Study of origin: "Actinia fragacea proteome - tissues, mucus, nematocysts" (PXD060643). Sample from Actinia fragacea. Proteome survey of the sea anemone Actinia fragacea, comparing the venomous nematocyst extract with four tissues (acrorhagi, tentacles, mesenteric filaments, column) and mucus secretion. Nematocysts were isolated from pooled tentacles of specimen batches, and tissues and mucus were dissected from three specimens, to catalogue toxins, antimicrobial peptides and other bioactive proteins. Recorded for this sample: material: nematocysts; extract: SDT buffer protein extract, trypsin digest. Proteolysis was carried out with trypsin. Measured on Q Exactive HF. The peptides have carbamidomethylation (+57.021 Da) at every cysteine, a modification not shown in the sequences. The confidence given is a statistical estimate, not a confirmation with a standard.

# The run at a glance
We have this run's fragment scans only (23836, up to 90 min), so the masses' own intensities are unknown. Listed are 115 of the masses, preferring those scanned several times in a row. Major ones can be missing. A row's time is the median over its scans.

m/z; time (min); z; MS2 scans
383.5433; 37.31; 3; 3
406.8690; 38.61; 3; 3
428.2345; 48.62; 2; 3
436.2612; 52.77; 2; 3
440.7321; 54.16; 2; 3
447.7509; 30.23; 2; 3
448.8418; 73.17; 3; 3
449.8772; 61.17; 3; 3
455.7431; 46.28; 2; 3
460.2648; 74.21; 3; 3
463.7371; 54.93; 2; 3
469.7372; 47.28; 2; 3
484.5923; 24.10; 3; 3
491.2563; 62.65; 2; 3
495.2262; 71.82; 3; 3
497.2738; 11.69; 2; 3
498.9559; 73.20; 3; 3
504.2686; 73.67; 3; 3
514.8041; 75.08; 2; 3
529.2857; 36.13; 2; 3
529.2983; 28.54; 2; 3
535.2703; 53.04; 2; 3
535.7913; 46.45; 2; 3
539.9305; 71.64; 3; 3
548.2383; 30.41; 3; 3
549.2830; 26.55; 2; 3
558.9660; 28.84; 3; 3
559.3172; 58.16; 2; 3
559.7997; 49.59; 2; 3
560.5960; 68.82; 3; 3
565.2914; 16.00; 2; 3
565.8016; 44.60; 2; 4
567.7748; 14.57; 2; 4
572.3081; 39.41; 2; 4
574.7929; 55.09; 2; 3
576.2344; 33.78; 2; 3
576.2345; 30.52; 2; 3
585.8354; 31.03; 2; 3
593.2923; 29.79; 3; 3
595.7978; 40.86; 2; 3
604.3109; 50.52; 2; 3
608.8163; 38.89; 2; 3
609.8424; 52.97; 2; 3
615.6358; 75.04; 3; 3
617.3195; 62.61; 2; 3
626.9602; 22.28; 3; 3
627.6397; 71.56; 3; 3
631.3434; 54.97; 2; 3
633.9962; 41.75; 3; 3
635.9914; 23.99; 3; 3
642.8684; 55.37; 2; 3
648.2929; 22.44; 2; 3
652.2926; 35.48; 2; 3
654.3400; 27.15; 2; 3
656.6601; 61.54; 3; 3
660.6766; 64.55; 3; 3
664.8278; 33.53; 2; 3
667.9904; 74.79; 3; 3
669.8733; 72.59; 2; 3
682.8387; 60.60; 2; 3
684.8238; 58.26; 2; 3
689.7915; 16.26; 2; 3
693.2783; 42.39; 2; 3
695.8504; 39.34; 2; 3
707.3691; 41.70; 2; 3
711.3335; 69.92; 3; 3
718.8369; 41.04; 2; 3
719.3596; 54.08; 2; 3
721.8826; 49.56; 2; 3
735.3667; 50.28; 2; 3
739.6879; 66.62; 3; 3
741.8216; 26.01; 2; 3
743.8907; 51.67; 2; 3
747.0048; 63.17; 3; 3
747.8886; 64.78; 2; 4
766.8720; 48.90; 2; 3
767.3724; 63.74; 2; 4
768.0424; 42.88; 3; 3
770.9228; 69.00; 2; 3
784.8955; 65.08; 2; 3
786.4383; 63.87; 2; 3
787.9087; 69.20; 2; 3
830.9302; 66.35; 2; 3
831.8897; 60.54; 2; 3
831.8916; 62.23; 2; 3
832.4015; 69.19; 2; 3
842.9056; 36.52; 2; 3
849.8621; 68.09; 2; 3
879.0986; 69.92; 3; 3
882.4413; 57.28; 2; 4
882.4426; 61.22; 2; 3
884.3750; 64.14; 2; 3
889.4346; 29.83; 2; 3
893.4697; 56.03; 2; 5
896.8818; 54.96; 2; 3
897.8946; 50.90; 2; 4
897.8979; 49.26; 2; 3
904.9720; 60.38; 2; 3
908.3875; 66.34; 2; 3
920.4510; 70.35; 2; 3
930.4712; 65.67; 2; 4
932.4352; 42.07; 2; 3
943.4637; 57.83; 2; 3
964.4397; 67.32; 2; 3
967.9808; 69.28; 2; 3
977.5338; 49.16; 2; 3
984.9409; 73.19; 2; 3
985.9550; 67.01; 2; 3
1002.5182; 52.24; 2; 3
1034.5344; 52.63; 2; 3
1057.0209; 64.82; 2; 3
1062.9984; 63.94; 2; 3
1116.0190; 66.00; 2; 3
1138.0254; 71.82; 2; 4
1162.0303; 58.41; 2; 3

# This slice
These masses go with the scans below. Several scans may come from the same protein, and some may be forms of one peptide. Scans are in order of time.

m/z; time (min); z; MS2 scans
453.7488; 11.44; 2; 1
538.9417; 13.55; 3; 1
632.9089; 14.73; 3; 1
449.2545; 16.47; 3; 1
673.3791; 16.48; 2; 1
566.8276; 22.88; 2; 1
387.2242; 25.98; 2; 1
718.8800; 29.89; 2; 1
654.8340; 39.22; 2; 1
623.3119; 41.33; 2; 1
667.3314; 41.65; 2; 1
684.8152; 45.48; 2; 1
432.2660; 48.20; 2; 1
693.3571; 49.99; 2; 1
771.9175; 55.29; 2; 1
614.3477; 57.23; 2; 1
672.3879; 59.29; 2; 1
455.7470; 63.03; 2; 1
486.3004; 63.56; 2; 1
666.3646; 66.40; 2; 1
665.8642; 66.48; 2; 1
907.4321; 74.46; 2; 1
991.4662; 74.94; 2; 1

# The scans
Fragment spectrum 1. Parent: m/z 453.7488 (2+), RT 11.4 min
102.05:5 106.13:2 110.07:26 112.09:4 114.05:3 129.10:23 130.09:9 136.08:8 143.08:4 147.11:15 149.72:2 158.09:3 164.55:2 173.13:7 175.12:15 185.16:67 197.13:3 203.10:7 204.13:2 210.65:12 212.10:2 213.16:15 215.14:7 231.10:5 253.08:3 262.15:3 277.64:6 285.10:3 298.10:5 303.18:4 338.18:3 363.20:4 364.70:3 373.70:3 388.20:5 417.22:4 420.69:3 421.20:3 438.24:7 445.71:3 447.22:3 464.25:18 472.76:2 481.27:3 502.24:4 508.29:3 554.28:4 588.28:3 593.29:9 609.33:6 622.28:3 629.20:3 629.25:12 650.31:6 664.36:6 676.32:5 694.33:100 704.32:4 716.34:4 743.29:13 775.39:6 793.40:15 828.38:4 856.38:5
Likeliest peptide: IVTETTSR (0.99)
From: STE20-like serine/threonine-protein kinase isoform X1 (LOC116304580, A0A6P8IVR7, Actinia tenebrosa)
Ion assignments: E immonium at 102.05, R-17 immonium at 112.09, y1-17 at 158.09, y1 at 175.12, a2 at 185.16, int TT at 203.10, b2 at 213.16, int TE at 231.10, y2 at 262.15, y3 at 363.20, y7-18(2+) at 388.20, y4-17 at 447.22, y4 at 464.25, y5 at 593.29, y6-18 at 676.32, y6 at 694.33, y7-18 at 775.39, y7 at 793.40

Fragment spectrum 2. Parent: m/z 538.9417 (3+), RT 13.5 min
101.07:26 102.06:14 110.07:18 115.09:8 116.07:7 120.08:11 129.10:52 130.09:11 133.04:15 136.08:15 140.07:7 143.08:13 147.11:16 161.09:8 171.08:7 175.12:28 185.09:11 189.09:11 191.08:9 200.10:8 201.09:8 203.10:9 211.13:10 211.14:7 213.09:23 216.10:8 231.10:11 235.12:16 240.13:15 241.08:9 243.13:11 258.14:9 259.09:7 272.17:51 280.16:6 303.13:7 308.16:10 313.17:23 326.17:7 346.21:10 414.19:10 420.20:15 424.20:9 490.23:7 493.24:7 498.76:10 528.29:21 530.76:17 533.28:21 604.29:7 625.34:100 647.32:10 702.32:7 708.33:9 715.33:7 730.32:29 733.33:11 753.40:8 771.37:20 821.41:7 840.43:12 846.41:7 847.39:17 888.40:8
Likeliest peptide: HPGAGINQSQPPQQR (0.99)
From: RNA helicase (LOC116291799, A0A6P8HGB7, Actinia tenebrosa)
Ion assignments: Q immonium at 101.07, H immonium at 110.07, y1 at 175.12, b2 at 235.12, y5(2+) at 313.17, b5 at 420.20, y4 at 528.29, b6 at 533.28, y5 at 625.34, b7 at 647.32, y6 at 753.40, y7 at 840.43

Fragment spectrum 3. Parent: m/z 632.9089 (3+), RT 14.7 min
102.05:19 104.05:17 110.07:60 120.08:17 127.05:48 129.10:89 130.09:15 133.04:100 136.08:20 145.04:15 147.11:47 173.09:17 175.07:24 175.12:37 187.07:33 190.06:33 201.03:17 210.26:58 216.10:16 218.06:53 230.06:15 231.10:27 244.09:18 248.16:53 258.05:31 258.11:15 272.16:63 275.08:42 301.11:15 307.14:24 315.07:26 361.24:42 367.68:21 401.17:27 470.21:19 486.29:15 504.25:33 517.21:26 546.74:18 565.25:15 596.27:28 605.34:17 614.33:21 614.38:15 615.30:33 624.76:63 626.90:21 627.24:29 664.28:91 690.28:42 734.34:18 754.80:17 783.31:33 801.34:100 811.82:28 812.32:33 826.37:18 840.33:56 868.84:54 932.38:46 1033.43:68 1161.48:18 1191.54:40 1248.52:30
Likeliest peptide: CGGGGEMSQTMHCTNNR (0.99)
From: Uncharacterized protein LOC116296055 (LOC116296055, A0A6P8HU03, Actinia tenebrosa)
Ion assignments: E immonium at 102.05, M immonium at 104.05, H immonium at 110.07, a1 at 133.04, y1 at 175.12, int GE at 187.07, a2 at 190.06, int SQ at 216.10, b2 at 218.06, int GGE at 244.09, b3 at 275.08, int GGGE at 301.11, y6(2+) at 401.17, y4 at 504.25, y8(2+) at 517.21, y10(2+) at 624.76, precursor-18(3+) at 626.90, precursor-17(3+) at 627.24, y5 at 664.28, y11(2+) at 690.28, y12(2+) at 754.80, y13(2+) at 783.31, y6 at 801.34, y14(2+) at 811.82, y14(2+) iso1 at 812.32, y15(2+) at 840.33, y16(2+) at 868.84, y7 at 932.38, y8 at 1033.43, y9 at 1161.48, y10 at 1248.52

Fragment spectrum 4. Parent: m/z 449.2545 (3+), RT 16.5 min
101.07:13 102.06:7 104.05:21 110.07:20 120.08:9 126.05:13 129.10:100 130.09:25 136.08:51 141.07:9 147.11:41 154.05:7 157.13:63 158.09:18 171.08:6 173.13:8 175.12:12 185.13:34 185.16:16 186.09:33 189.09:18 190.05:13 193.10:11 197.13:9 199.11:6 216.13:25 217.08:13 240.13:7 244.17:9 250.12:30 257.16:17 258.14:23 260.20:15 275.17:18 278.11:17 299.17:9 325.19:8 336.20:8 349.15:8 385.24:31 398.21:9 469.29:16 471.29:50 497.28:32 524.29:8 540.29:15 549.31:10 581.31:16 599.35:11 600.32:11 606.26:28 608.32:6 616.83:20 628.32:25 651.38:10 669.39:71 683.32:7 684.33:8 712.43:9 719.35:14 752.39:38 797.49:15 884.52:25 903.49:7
Likeliest peptide: LANYSKPTPVQK (0.99)
From: RNA helicase (LOC116291799, A0A6P8HGB7, Actinia tenebrosa)
Ion assignments: Q immonium at 101.07, y1-18 at 129.10, y1-17 at 130.09, Y immonium at 136.08, y1 at 147.11, a2 at 157.13, b2 at 185.13, y2-18 at 257.16, y2-17 at 258.14, y2 at 275.17, b3 at 299.17, int PVQ at 325.19, int ANY at 349.15, y4 at 471.29, y9(2+) at 524.29, y10(2+) at 581.31, b11(2+) at 600.32, y11-17(2+) at 608.32, y11(2+) at 616.83, y6-18 at 651.38, y6 at 669.39, y7 at 797.49, y8 at 884.52

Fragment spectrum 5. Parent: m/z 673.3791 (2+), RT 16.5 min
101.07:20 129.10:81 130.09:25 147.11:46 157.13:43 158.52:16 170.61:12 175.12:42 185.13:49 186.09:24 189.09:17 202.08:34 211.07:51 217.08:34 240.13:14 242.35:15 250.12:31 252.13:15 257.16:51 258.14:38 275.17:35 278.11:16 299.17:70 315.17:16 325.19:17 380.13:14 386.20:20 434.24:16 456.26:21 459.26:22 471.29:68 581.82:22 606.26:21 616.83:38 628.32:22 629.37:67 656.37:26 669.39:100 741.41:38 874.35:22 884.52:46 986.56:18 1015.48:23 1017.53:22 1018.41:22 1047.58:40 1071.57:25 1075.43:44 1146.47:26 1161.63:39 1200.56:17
The same neutral mass as scan 4, in a different charge state and at about the same time. The peaks in common include that scan's b2, b3, y1, y2, y4, y6, y8 and y11(2+).
Likeliest peptide: LANYSKPTPVQK (0.99)
From: RNA helicase (LOC116291799, A0A6P8HGB7, Actinia tenebrosa)
Ion assignments: Q immonium at 101.07, y1-18 at 129.10, y1-17 at 130.09, y1 at 147.11, a2 at 157.13, b2 at 185.13, int AN at 186.09, int NY-28 at 250.12, y2-18 at 257.16, y2-17 at 258.14, y2 at 275.17, int NY at 278.11, b3 at 299.17, int PVQ at 325.19, y4 at 471.29, y11(2+) at 616.83, y6 at 669.39, y8 at 884.52, y9 at 1047.58, b10 at 1071.57, y10 at 1161.63

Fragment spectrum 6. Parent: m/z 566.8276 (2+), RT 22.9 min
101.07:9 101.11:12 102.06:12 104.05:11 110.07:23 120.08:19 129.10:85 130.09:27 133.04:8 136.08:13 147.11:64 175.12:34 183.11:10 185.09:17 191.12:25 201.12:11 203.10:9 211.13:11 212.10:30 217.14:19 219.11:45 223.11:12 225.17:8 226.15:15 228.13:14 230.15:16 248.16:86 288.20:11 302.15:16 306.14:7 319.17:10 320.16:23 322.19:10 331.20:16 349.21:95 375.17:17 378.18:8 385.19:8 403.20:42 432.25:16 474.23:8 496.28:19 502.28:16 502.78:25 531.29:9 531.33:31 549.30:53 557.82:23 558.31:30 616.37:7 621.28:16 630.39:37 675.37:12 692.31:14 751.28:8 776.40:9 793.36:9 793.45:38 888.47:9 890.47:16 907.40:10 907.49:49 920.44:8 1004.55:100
Likeliest peptide: KPNYVVIGSR (0.99)
From: Uncharacterized protein LOC116289832 isoform X1 (LOC116289832, A0A6P8HAJ2, Actinia tenebrosa)
Ion assignments: a1 at 101.11, Y immonium at 136.08, y1 at 175.12, b2 at 226.15, y3-17 at 302.15, y3 at 319.17, b3-18 at 322.19, int PNY at 375.17, y4 at 432.25, int PNYV at 474.23, y9(2+) at 502.78, y5 at 531.33, precursor-18(2+) at 557.82, precursor-17(2+) at 558.31, y6 at 630.39, y7 at 793.45, y8-17 at 890.47, y8 at 907.49, y9 at 1004.55

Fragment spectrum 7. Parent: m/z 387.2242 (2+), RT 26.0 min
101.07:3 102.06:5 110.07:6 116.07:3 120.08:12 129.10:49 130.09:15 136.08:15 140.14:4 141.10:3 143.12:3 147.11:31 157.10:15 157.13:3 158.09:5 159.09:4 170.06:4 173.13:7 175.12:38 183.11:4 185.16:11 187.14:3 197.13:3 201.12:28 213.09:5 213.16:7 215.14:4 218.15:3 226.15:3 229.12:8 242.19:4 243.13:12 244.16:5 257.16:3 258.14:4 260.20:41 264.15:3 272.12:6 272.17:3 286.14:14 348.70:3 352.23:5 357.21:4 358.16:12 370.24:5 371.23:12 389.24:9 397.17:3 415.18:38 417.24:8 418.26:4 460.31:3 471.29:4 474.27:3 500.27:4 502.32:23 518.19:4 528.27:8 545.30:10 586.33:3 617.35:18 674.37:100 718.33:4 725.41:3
Likeliest peptide: VGDIEIK (0.99)
From: Actin-related protein 2 (LOC116289565, A0A6P8HB76, Actinia tenebrosa)
Ion assignments: E immonium at 102.06, a2 at 129.10, y1-17 at 130.09, y1 at 147.11, b2 at 157.10, int DI-28 at 201.12, int IE-28 at 215.14, int DI at 229.12, y2-18 at 242.19, int IE at 243.13, y2 at 260.20, b3 at 272.12, int GDI at 286.14, int DIE at 358.16, y3-18 at 371.23, y3 at 389.24, int GDIE at 415.18, y4 at 502.32, y5 at 617.35, y6 at 674.37

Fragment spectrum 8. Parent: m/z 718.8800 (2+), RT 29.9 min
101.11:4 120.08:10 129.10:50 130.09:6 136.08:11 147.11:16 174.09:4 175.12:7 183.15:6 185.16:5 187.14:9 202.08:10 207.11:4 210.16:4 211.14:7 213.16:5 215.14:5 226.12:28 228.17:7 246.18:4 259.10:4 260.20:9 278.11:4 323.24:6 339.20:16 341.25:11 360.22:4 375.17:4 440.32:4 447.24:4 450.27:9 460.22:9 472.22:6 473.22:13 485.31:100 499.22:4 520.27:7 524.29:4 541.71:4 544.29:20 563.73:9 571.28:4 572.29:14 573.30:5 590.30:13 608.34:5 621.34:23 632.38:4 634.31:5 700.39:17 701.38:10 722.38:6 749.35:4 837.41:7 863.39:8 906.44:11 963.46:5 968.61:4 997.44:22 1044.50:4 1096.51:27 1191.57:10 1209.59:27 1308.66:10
Likeliest peptide: KVIVCDNGTGFVK (0.99)
From: Actin-related protein 2 (LOC116289565, A0A6P8HB76, Actinia tenebrosa)
Ion assignments: a1 at 101.11, F immonium at 120.08, y1-18 at 129.10, y1-17 at 130.09, y1 at 147.11, b2-18 at 210.16, b2-17 at 211.14, b2 at 228.17, y2 at 246.18, b3-18 at 323.24, b3 at 341.25, b4 at 440.32, y4 at 450.27, y9(2+) at 499.22, y6 at 608.34, y7 at 722.38, y8 at 837.41, y9 at 997.44, b10 at 1044.50, y10 at 1096.51, b11 at 1191.57, y11 at 1209.59, y12 at 1308.66

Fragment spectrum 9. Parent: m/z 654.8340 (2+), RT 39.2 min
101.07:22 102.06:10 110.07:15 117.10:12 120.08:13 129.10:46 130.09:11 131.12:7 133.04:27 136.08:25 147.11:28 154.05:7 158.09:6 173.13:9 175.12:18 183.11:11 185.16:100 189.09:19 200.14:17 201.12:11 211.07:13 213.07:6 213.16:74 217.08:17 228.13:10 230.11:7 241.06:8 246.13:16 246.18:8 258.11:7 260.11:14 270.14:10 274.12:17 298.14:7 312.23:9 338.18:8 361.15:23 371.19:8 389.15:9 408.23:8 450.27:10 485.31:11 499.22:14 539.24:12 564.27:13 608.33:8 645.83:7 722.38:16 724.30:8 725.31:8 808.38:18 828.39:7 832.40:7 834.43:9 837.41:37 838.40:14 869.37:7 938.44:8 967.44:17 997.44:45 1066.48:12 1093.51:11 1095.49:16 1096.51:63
Against scan 8, the neutral mass is about 128.09 Da lighter. Recurring here: that scan's y2, y4, y6, y7, y8, y9, y9(2+) and y10. Moved by the same mass: scan 8's b3 to 213.16 (b2 here), b4 to 312.23 (b3 here).
Likeliest peptide: VIVCDNGTGFVK (0.99)
From: Actin-related protein 2 (LOC116289565, A0A6P8HB76, Actinia tenebrosa)
Ion assignments: F immonium at 120.08, y1-18 at 129.10, y1-17 at 130.09, C(cam) immonium at 133.04, y1 at 147.11, a2 at 185.16, b2 at 213.16, y2 at 246.18, int VC at 260.11, b3 at 312.23, y4 at 450.27, y9(2+) at 499.22, y6 at 608.33, precursor-18(2+) at 645.83, y7 at 722.38, y8 at 837.41, y9 at 997.44, y10 at 1096.51

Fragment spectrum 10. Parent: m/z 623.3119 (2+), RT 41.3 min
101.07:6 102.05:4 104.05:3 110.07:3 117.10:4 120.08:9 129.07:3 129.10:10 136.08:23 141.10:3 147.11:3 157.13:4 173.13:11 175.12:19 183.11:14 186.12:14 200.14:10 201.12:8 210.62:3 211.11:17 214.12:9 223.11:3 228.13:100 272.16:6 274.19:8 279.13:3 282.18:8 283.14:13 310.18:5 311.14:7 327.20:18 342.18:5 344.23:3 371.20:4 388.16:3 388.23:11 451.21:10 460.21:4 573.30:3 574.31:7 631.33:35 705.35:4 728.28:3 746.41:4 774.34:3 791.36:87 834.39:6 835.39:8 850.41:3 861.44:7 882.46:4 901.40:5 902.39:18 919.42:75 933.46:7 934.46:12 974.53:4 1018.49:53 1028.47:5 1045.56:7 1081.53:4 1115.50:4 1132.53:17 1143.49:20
Likeliest peptide: INVQCGWNVR (0.99)
From: Tetraspanin (LOC116305016, A0A6P8IUG2, Actinia tenebrosa)
Ion assignments: Q immonium at 101.07, y1 at 175.12, int NV-28 at 186.12, a2 at 200.14, b2-17 at 211.11, int NV at 214.12, b2 at 228.13, y2 at 274.19, b3-17 at 310.18, b3 at 327.20, int NVQ at 342.18, y3-17 at 371.20, int VQC at 388.16, y3 at 388.23, y7(2+) at 460.21, y4 at 574.31, y5 at 631.33, y6-17 at 774.34, y6 at 791.36, y7-17 at 902.39, y7 at 919.42, y8 at 1018.49, y9-17 at 1115.50, y9 at 1132.53

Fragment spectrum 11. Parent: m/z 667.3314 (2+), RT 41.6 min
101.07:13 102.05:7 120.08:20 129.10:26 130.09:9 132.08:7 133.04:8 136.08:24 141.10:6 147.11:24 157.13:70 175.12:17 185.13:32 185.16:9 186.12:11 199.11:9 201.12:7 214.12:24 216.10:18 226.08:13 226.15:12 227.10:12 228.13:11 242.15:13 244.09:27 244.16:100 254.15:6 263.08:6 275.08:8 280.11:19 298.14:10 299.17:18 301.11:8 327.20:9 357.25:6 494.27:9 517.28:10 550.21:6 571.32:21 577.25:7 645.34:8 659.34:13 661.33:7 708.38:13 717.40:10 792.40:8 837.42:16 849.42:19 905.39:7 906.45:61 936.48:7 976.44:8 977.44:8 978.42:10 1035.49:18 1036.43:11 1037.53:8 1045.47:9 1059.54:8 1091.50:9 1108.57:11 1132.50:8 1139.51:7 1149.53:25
Likeliest peptide: ALNEGGFQCIPK (0.99)
From: Electron transfer flavoprotein-ubiquinone oxidoreductase (LOC116286884, A0A6P8H0X8, Actinia tenebrosa)
Ion assignments: Q immonium at 101.07, E immonium at 102.05, F immonium at 120.08, y1-18 at 129.10, y1-17 at 130.09, C(cam) immonium at 133.04, y1 at 147.11, a2 at 157.13, b2 at 185.13, int NE-28 at 216.10, int NE-18 at 226.08, y2-18 at 226.15, int LN at 228.13, int NE at 244.09, y2 at 244.16, b3 at 299.17, int NEG at 301.11, y3 at 357.25, y4 at 517.28, y5 at 645.34, y6 at 792.40, y7 at 849.42, y8 at 906.45, y9 at 1035.49, y10-17 at 1132.50, y10 at 1149.53

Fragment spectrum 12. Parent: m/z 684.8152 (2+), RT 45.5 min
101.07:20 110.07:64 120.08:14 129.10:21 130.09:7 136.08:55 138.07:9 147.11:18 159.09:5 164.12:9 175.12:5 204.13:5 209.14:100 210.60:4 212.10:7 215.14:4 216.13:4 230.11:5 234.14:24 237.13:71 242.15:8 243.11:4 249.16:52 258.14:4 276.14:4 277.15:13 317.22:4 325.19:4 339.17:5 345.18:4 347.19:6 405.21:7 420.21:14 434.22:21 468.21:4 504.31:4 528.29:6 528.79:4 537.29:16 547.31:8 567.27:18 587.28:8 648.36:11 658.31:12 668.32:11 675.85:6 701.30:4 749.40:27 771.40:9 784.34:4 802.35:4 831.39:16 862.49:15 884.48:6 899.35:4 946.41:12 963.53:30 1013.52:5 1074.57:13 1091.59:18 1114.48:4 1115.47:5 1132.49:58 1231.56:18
Likeliest peptide: HVWDYTFGESK (0.99)
From: Actin-related protein 2 (LOC116289565, A0A6P8HB76, Actinia tenebrosa)
Ion assignments: H immonium at 110.07, F immonium at 120.08, y1-18 at 129.10, y1-17 at 130.09, Y immonium at 136.08, y1 at 147.11, W immonium at 159.09, a2 at 209.14, y2-18 at 216.13, y2 at 234.14, b2 at 237.13, y3-18 at 345.18, y4 at 420.21, y5 at 567.27, y6 at 668.32, b5 at 701.30, b6-18 at 784.34, b6 at 802.35, y7 at 831.39, y8 at 946.41, y9-18 at 1114.48, y9-17 at 1115.47, y9 at 1132.49, y10 at 1231.56
Likely co-fragmented peptide: YLQTLTTISAEK (2+), giving b2 at 277.15, y3 at 347.19, b3 at 405.21, y4 at 434.22, y5 at 547.31, y6 at 648.36, y7 at 749.40, y8 at 862.49, y9 at 963.53, y10 at 1091.59

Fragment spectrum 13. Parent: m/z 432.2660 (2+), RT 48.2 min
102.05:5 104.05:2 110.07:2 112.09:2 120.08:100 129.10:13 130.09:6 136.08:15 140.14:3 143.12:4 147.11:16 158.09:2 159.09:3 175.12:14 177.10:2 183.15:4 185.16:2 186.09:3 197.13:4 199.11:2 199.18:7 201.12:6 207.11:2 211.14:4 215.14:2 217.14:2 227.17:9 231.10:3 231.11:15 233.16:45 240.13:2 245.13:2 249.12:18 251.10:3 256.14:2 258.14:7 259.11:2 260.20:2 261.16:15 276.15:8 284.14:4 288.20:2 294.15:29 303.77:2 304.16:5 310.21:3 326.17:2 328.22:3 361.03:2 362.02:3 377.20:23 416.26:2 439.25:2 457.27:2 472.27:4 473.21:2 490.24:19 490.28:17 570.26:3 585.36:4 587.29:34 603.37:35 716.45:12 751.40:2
Likeliest peptide: FLILTEK (0.99)
From: Electron transfer flavoprotein-ubiquinone oxidoreductase (LOC116286884, A0A6P8H0X8, Actinia tenebrosa)
Ion assignments: E immonium at 102.05, F immonium at 120.08, y1-18 at 129.10, y1-17 at 130.09, y1 at 147.11, int LT-18 at 197.13, int LI-28 at 199.18, int LT at 215.14, int LI at 227.17, int TE at 231.10, a2 at 233.16, y2-18 at 258.14, b2 at 261.16, y2 at 276.15, int ILT-18 at 310.21, int ILT at 328.22, y3 at 377.20, int ILTE at 457.27, y4-18 at 472.27, y4 at 490.28, y5-18 at 585.36, y5 at 603.37, y6 at 716.45

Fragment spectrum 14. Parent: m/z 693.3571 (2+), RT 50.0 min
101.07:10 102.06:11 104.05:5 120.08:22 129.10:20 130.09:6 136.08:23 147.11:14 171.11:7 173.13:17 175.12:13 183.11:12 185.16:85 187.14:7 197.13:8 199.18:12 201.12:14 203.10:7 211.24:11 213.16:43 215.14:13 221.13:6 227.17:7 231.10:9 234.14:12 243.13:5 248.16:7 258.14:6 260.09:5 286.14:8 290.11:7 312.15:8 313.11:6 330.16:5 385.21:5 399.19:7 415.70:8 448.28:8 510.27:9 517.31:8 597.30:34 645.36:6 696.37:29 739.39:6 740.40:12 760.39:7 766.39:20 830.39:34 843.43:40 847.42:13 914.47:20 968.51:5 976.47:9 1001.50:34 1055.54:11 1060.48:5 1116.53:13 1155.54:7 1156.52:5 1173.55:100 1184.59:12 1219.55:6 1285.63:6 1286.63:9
Likeliest peptide: VLLTEPPM(ox)NPMK (0.60); alternatively VLLTEPPMNPM(ox)K (0.25)
The doubt is over which residue is modified.
From: Actin-related protein 2 (LOC116289565, A0A6P8HB76, Actinia tenebrosa)
Ion assignments, assuming the first: E immonium at 102.06, M immonium at 104.05, y1-18 at 129.10, y1-17 at 130.09, y1 at 147.11, a2 at 185.16, b2 at 213.16, y7(2+) at 415.70, y7-64 at 766.39, y7 at 830.39, y9 at 1060.48, y10-18 at 1155.54, y10-17 at 1156.52, y10 at 1173.55, y11 at 1286.63

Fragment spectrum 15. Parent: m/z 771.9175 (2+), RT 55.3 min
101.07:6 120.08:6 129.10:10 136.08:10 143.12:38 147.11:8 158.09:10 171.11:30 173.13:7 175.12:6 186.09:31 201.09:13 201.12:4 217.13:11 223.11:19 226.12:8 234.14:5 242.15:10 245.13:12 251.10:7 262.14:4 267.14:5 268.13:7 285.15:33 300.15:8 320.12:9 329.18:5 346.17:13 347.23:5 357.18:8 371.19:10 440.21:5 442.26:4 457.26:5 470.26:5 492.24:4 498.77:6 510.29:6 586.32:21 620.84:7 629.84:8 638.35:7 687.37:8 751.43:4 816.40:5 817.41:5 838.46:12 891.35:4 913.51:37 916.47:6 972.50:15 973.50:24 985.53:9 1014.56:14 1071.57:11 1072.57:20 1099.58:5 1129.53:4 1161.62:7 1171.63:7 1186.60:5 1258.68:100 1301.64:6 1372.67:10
Likeliest peptide: NAVPFTPTQVEAIR (0.90)
From: RNA helicase aquarius-like (LOC116287995, A0A6P8H2E7, Actinia tenebrosa)
Ion assignments: Q immonium at 101.07, F immonium at 120.08, a2 at 158.09, y1 at 175.12, b2 at 186.09, b3-18 at 267.14, b3-17 at 268.13, b3 at 285.15, int TPT at 300.15, int TQV at 329.18, int PFT at 346.17, int QVE at 357.18, y8(2+) at 457.26, y9-18(2+) at 498.77, y11-18(2+) at 620.84, y11(2+) at 629.84, y8 at 913.51, y9 at 1014.56, y10 at 1161.62, y11 at 1258.68

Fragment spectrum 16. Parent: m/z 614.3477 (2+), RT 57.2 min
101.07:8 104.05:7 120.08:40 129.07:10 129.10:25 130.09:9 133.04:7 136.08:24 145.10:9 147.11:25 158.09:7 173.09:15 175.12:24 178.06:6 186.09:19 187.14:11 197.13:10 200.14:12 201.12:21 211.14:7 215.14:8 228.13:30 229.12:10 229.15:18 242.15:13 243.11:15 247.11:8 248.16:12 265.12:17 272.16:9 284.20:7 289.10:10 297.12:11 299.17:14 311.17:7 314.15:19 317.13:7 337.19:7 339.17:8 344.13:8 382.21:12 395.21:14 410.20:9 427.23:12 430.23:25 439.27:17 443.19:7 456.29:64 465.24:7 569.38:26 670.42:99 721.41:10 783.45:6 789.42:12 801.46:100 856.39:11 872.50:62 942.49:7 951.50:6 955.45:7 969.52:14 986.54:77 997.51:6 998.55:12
Likeliest peptide: GAINAMTLPLAR (0.99)
From: 3-hydroxyacyl-CoA dehydrogenase type-2 (LOC116304315, A0A6P8IUN6, Actinia tenebrosa)
Ion assignments: a2 at 101.07, M immonium at 104.05, b2 at 129.07, y1-17 at 158.09, y1 at 175.12, int NA at 186.09, int TL-28 at 187.14, int TL-18 at 197.13, int IN-28 at 200.14, int LP at 211.14, int TL at 215.14, int IN at 228.13, b3 at 242.15, int AIN at 299.17, int NAM at 317.13, b4-17 at 339.17, b5-17 at 410.20, b5 at 427.23, y4-17 at 439.27, y4 at 456.29, y5 at 569.38, y6 at 670.42, y7-18 at 783.45, y7 at 801.46, y8 at 872.50, y9-17 at 969.52, y9 at 986.54

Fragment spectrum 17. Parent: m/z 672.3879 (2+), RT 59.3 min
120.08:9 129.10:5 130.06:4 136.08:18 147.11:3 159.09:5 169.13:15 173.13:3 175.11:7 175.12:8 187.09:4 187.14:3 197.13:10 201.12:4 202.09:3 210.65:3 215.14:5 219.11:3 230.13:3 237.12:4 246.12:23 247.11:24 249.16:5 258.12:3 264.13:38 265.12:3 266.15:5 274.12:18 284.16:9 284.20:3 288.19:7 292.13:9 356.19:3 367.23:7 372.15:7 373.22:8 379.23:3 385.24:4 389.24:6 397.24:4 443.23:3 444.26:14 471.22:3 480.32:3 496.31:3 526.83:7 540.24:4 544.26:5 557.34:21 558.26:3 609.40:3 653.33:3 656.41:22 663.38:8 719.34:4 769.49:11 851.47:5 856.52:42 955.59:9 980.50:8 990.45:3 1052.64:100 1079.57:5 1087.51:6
Likeliest peptide: QYPVSLVLAPTR (0.99)
From: RNA helicase (LOC116291799, A0A6P8HGB7, Actinia tenebrosa)
Ion assignments: Y immonium at 136.08, int PV-28 at 169.13, int SL-28 at 173.13, y1 at 175.12, int PV at 197.13, int SL at 201.12, a2 at 264.13, int PVS-18 at 266.15, b2-18 at 274.12, int PVS at 284.16, int VLA at 284.20, b2 at 292.13, y3-17 at 356.19, b3-17 at 372.15, y3 at 373.22, int PVSL at 397.24, y4 at 444.26, b4-17 at 471.22, int PVSLV at 496.31, y10(2+) at 526.83, y5 at 557.34, b5-17 at 558.26, int PVSLVL at 609.40, y6 at 656.41, precursor-18(2+) at 663.38, y7 at 769.49, y8 at 856.52, y9 at 955.59, y10 at 1052.64

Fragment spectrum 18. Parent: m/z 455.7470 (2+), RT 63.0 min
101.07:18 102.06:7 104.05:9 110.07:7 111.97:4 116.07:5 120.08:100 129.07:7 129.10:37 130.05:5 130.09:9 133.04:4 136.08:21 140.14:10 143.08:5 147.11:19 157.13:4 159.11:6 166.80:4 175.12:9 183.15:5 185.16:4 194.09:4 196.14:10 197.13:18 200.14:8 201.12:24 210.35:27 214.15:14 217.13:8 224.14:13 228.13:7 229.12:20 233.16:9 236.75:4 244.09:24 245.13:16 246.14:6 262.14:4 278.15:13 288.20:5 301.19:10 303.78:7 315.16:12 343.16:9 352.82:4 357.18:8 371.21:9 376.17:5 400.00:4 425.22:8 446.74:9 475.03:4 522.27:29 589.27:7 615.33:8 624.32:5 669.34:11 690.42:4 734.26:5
Likeliest peptide: QLFPFMK (0.98)
From: STE20-like serine/threonine-protein kinase isoform X1 (LOC116304580, A0A6P8IVR7, Actinia tenebrosa)
Ion assignments: a1 at 101.07, M immonium at 104.05, F immonium at 120.08, y1-18 at 129.10, y1-17 at 130.09, y1 at 147.11, a2 at 214.15, b2-18 at 224.14, y2 at 278.15, b3-18 at 371.21, int PFM at 376.17, y3 at 425.22, precursor-18(2+) at 446.74, y4 at 522.27, b5-18 at 615.33, y5 at 669.34

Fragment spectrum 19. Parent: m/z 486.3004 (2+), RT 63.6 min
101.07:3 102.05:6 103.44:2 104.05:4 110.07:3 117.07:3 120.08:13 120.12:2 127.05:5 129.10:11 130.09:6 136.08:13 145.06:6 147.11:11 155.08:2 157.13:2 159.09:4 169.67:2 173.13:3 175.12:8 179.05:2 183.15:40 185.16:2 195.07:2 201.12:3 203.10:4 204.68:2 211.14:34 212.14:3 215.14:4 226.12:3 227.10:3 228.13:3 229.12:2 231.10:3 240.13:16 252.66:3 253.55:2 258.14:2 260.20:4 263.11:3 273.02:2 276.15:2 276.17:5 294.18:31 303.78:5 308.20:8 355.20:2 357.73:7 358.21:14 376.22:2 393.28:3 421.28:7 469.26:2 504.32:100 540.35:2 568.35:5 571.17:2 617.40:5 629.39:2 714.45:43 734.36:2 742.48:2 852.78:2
Likeliest peptide: GSIPIPIFK (0.99)
From: Electron transfer flavoprotein-ubiquinone oxidoreductase (LOC116286884, A0A6P8H0X8, Actinia tenebrosa)
Ion assignments: a2 at 117.07, F immonium at 120.08, b2-18 at 127.05, y1-18 at 129.10, y1-17 at 130.09, b2 at 145.06, y1 at 147.11, int SI-28 at 173.13, int IP-28 at 183.15, int SI at 201.12, int IP at 211.14, b3-18 at 240.13, y4(2+) at 252.66, b3 at 258.14, y2-18 at 276.17, y2 at 294.18, int PIP at 308.20, b4 at 355.20, y6(2+) at 357.73, int PIF at 358.21, int IPIP at 421.28, y4 at 504.32, int PIPIF at 568.35, y5 at 617.40, y6 at 714.45

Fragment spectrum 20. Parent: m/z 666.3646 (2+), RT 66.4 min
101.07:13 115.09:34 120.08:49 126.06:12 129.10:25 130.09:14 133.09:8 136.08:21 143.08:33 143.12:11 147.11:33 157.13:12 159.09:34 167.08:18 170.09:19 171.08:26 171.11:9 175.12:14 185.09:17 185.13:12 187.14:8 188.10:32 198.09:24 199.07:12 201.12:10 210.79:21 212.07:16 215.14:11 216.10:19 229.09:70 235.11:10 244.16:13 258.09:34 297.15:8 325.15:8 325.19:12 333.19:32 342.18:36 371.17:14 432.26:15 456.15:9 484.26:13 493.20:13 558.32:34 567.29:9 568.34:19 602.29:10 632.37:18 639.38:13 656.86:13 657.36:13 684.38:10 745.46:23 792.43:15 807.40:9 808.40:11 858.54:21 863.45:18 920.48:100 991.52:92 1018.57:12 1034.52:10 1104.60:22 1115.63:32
Likeliest peptide: QSPCLLTVVWK picked at isotope +1 (0.99)
From: Aminoacyl tRNA synthase complex-interacting multifunctional protein 2-like (LOC116291461, A0A6P8HPA5, Actinia tenebrosa)
Ion assignments: a1 at 101.07, y1-18 at 129.10, y1-17 at 130.09, y1 at 147.11, W immonium at 159.09, a2 at 188.10, b2-18 at 198.09, b2-17 at 199.07, b2 at 216.10, y2 at 333.19, int PCL at 371.17, y3 at 432.26, b4-17 at 456.15, int PCLL at 484.26, y9(2+) at 558.32, y5 at 632.37, precursor-18(2+) at 656.86, precursor-18(2+) iso1 at 657.36, int PCLLTV at 684.38, y6 at 745.46, y7 at 858.54, y8 at 1018.57, y9 at 1115.63

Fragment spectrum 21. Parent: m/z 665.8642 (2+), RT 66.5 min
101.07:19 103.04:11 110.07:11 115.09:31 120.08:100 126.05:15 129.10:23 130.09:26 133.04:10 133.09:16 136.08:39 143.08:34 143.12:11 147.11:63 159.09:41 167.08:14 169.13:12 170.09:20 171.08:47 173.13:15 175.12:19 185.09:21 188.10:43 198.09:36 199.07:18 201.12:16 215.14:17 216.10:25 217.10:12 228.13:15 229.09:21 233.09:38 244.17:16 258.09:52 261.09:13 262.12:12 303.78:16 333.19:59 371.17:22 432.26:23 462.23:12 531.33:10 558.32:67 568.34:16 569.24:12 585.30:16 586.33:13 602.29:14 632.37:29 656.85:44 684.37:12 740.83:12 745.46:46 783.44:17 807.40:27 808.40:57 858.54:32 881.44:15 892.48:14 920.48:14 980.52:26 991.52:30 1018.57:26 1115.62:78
Likeliest peptide: QSPCLLTVVWK (0.99)
From: Aminoacyl tRNA synthase complex-interacting multifunctional protein 2-like (LOC116291461, A0A6P8HPA5, Actinia tenebrosa)
Ion assignments: a1 at 101.07, y1-18 at 129.10, y1-17 at 130.09, C(cam) immonium at 133.04, y1 at 147.11, W immonium at 159.09, int SP-18 at 167.08, int TV-28 at 173.13, int SP at 185.09, a2 at 188.10, b2-18 at 198.09, b2-17 at 199.07, int TV at 201.12, int LT at 215.14, b2 at 216.10, int PC at 258.09, y2 at 333.19, int PCL at 371.17, y3 at 432.26, y4 at 531.33, y9(2+) at 558.32, b5-17 at 569.24, int PCLLT at 585.30, y5 at 632.37, precursor-18(2+) at 656.85, int PCLLTV at 684.37, y6 at 745.46, y7 at 858.54, b9-18 at 980.52, y8 at 1018.57, y9 at 1115.62

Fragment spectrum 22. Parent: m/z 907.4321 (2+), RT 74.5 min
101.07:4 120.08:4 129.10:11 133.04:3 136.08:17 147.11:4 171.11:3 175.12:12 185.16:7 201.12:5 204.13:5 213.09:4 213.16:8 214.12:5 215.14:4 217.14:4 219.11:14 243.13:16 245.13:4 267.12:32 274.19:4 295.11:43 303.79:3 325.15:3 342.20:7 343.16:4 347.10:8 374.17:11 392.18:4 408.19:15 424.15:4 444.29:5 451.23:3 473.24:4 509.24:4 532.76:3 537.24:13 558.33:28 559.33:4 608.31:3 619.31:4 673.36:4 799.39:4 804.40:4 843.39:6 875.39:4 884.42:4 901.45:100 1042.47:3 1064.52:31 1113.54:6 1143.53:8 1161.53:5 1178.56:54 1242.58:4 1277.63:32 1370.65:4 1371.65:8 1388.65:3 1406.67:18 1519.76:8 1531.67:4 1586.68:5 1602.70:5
Likeliest peptide: YMLEVNYPMDNGIVR (0.99)
From: Actin-related protein 2 (LOC116289565, A0A6P8HB76, Actinia tenebrosa)
Ion assignments: Y immonium at 136.08, int GI at 171.11, y1 at 175.12, int IV-28 at 185.16, int IV at 213.16, int VN at 214.12, int LE-28 at 215.14, int ML-28 at 217.14, int LE at 243.13, int ML at 245.13, a2 at 267.12, y2 at 274.19, b2 at 295.11, int EVN-18 at 325.15, int LEV at 342.20, int EVN at 343.16, int MLE at 374.17, b3 at 408.19, y4 at 444.29, y8(2+) at 451.23, int MLEV at 473.24, a4 at 509.24, y9(2+) at 532.76, b4 at 537.24, y5 at 558.33, y6 at 673.36, y7 at 804.40, y8-17 at 884.42, y8 at 901.45, y9 at 1064.52, y10-17 at 1161.53, y10 at 1178.56, y11 at 1277.63, y12-18 at 1388.65, y12 at 1406.67, y13 at 1519.76

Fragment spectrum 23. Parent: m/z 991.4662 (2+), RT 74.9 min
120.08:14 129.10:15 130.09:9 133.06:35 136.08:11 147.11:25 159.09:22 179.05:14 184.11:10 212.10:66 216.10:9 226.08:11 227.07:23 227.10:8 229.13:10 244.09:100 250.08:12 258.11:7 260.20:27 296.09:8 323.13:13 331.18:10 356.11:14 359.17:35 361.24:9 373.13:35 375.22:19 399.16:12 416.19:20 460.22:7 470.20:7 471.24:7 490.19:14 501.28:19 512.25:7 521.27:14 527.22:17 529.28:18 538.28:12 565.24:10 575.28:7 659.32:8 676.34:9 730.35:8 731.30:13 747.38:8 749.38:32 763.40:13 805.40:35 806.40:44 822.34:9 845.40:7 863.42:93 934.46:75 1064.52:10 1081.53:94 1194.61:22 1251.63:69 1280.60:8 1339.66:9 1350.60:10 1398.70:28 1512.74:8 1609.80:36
Likeliest peptide: DQEPNFGLFAGGPNYN(deam)LK (0.99)
From: Uncharacterized protein LOC116296055 (LOC116296055, A0A6P8HU03, Actinia tenebrosa)
Ion assignments: F immonium at 120.08, y1-18 at 129.10, y1-17 at 130.09, Y immonium at 136.08, y1 at 147.11, int PN-28 at 184.11, int PN at 212.10, a2 at 216.10, b2-18 at 226.08, b2-17 at 227.07, int EP at 227.10, b2 at 244.09, int QE at 258.11, y2 at 260.20, b3-17 at 356.11, int PNF at 359.17, b3 at 373.13, y3 at 375.22, int PNFG at 416.19, int PNYN(deam) at 490.19, int PNFGL at 529.28, y4 at 538.28, int PNFGLF at 676.34, b6 at 731.30, y6 at 749.38, y15(2+) at 805.40, y7 at 806.40, y8 at 863.42, y9 at 934.46, y10 at 1081.53, y11 at 1194.61, y12 at 1251.63, y13 at 1398.70, y14 at 1512.74, y15 at 1609.80

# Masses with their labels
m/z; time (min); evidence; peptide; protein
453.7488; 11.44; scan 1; IVTETTSR; STE20-like serine/threonine-protein kinase isoform X1 (A0A6P8IVR7)
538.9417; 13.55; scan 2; HPGAGINQSQPPQQR; RNA helicase (A0A6P8HGB7)
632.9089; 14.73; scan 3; CGGGGEMSQTMHCTNNR; Uncharacterized protein LOC116296055 (A0A6P8HU03)
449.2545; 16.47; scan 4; LANYSKPTPVQK; RNA helicase (A0A6P8HGB7)
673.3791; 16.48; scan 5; LANYSKPTPVQK; RNA helicase (A0A6P8HGB7)
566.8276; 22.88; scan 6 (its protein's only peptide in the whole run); KPNYVVIGSR; Uncharacterized protein LOC116289832 isoform X1 (A0A6P8HAJ2) (rests on one peptide)
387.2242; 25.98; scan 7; VGDIEIK; Actin-related protein 2 (A0A6P8HB76)
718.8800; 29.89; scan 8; KVIVCDNGTGFVK; Actin-related protein 2 (A0A6P8HB76)
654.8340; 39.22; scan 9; VIVCDNGTGFVK; Actin-related protein 2 (A0A6P8HB76)
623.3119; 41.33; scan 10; INVQCGWNVR; Tetraspanin (A0A6P8IUG2)
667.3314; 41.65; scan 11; ALNEGGFQCIPK; Electron transfer flavoprotein-ubiquinone oxidoreductase (A0A6P8H0X8)
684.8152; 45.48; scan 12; HVWDYTFGESK; Actin-related protein 2 (A0A6P8HB76)
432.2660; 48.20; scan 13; FLILTEK; Electron transfer flavoprotein-ubiquinone oxidoreductase (A0A6P8H0X8)
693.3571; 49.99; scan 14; VLLTEPPM(ox)NPMK (site uncertain); Actin-related protein 2 (A0A6P8HB76)
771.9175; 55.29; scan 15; NAVPFTPTQVEAIR; RNA helicase aquarius-like (A0A6P8H2E7)
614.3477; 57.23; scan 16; GAINAMTLPLAR; 3-hydroxyacyl-CoA dehydrogenase type-2 (A0A6P8IUN6)
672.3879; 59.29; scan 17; QYPVSLVLAPTR; RNA helicase (A0A6P8HGB7)
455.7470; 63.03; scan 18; QLFPFMK; STE20-like serine/threonine-protein kinase isoform X1 (A0A6P8IVR7)
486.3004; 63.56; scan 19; GSIPIPIFK; Electron transfer flavoprotein-ubiquinone oxidoreductase (A0A6P8H0X8)
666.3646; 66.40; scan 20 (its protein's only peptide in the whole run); QSPCLLTVVWK picked at isotope +1; Aminoacyl tRNA synthase complex-interacting multifunctional protein 2-like (A0A6P8HPA5) (rests on one peptide)
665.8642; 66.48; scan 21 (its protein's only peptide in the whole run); QSPCLLTVVWK; Aminoacyl tRNA synthase complex-interacting multifunctional protein 2-like (A0A6P8HPA5) (rests on one peptide)
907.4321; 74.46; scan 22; YMLEVNYPMDNGIVR; Actin-related protein 2 (A0A6P8HB76)
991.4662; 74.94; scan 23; DQEPNFGLFAGGPNYN(deam)LK; Uncharacterized protein LOC116296055 (A0A6P8HU03)

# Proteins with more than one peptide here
- Scans 1 and 18: 2 peptides of STE20-like serine/threonine-protein kinase isoform X1 (LOC116304580, A0A6P8IVR7, Actinia tenebrosa). These scans cover residues 6-12 and 720-727 of its 1179 residues.
- Scans 2, 4, 5 and 17: 3 peptides of RNA helicase (LOC116291799, A0A6P8HGB7, Actinia tenebrosa). These scans cover residues 28-42, 205-216 and 269-280 of its 654 residues.
- Scans 3 and 23: 2 peptides of Uncharacterized protein LOC116296055 (LOC116296055, A0A6P8HU03, Actinia tenebrosa). These scans cover residues 62-78 and 109-126 of its 138 residues.
- Scans 7, 8, 9, 12, 14 and 22: 6 peptides of Actin-related protein 2 (LOC116289565, A0A6P8HB76, Actinia tenebrosa). These scans cover residues 7-19, 47-53, 66-80, 87-97 and 107-118 of its 394 residues.
- Scans 11, 13 and 19: 3 peptides of Electron transfer flavoprotein-ubiquinone oxidoreductase (LOC116286884, A0A6P8H0X8, Actinia tenebrosa). These scans cover residues 140-155 and 361-372 of its 613 residues.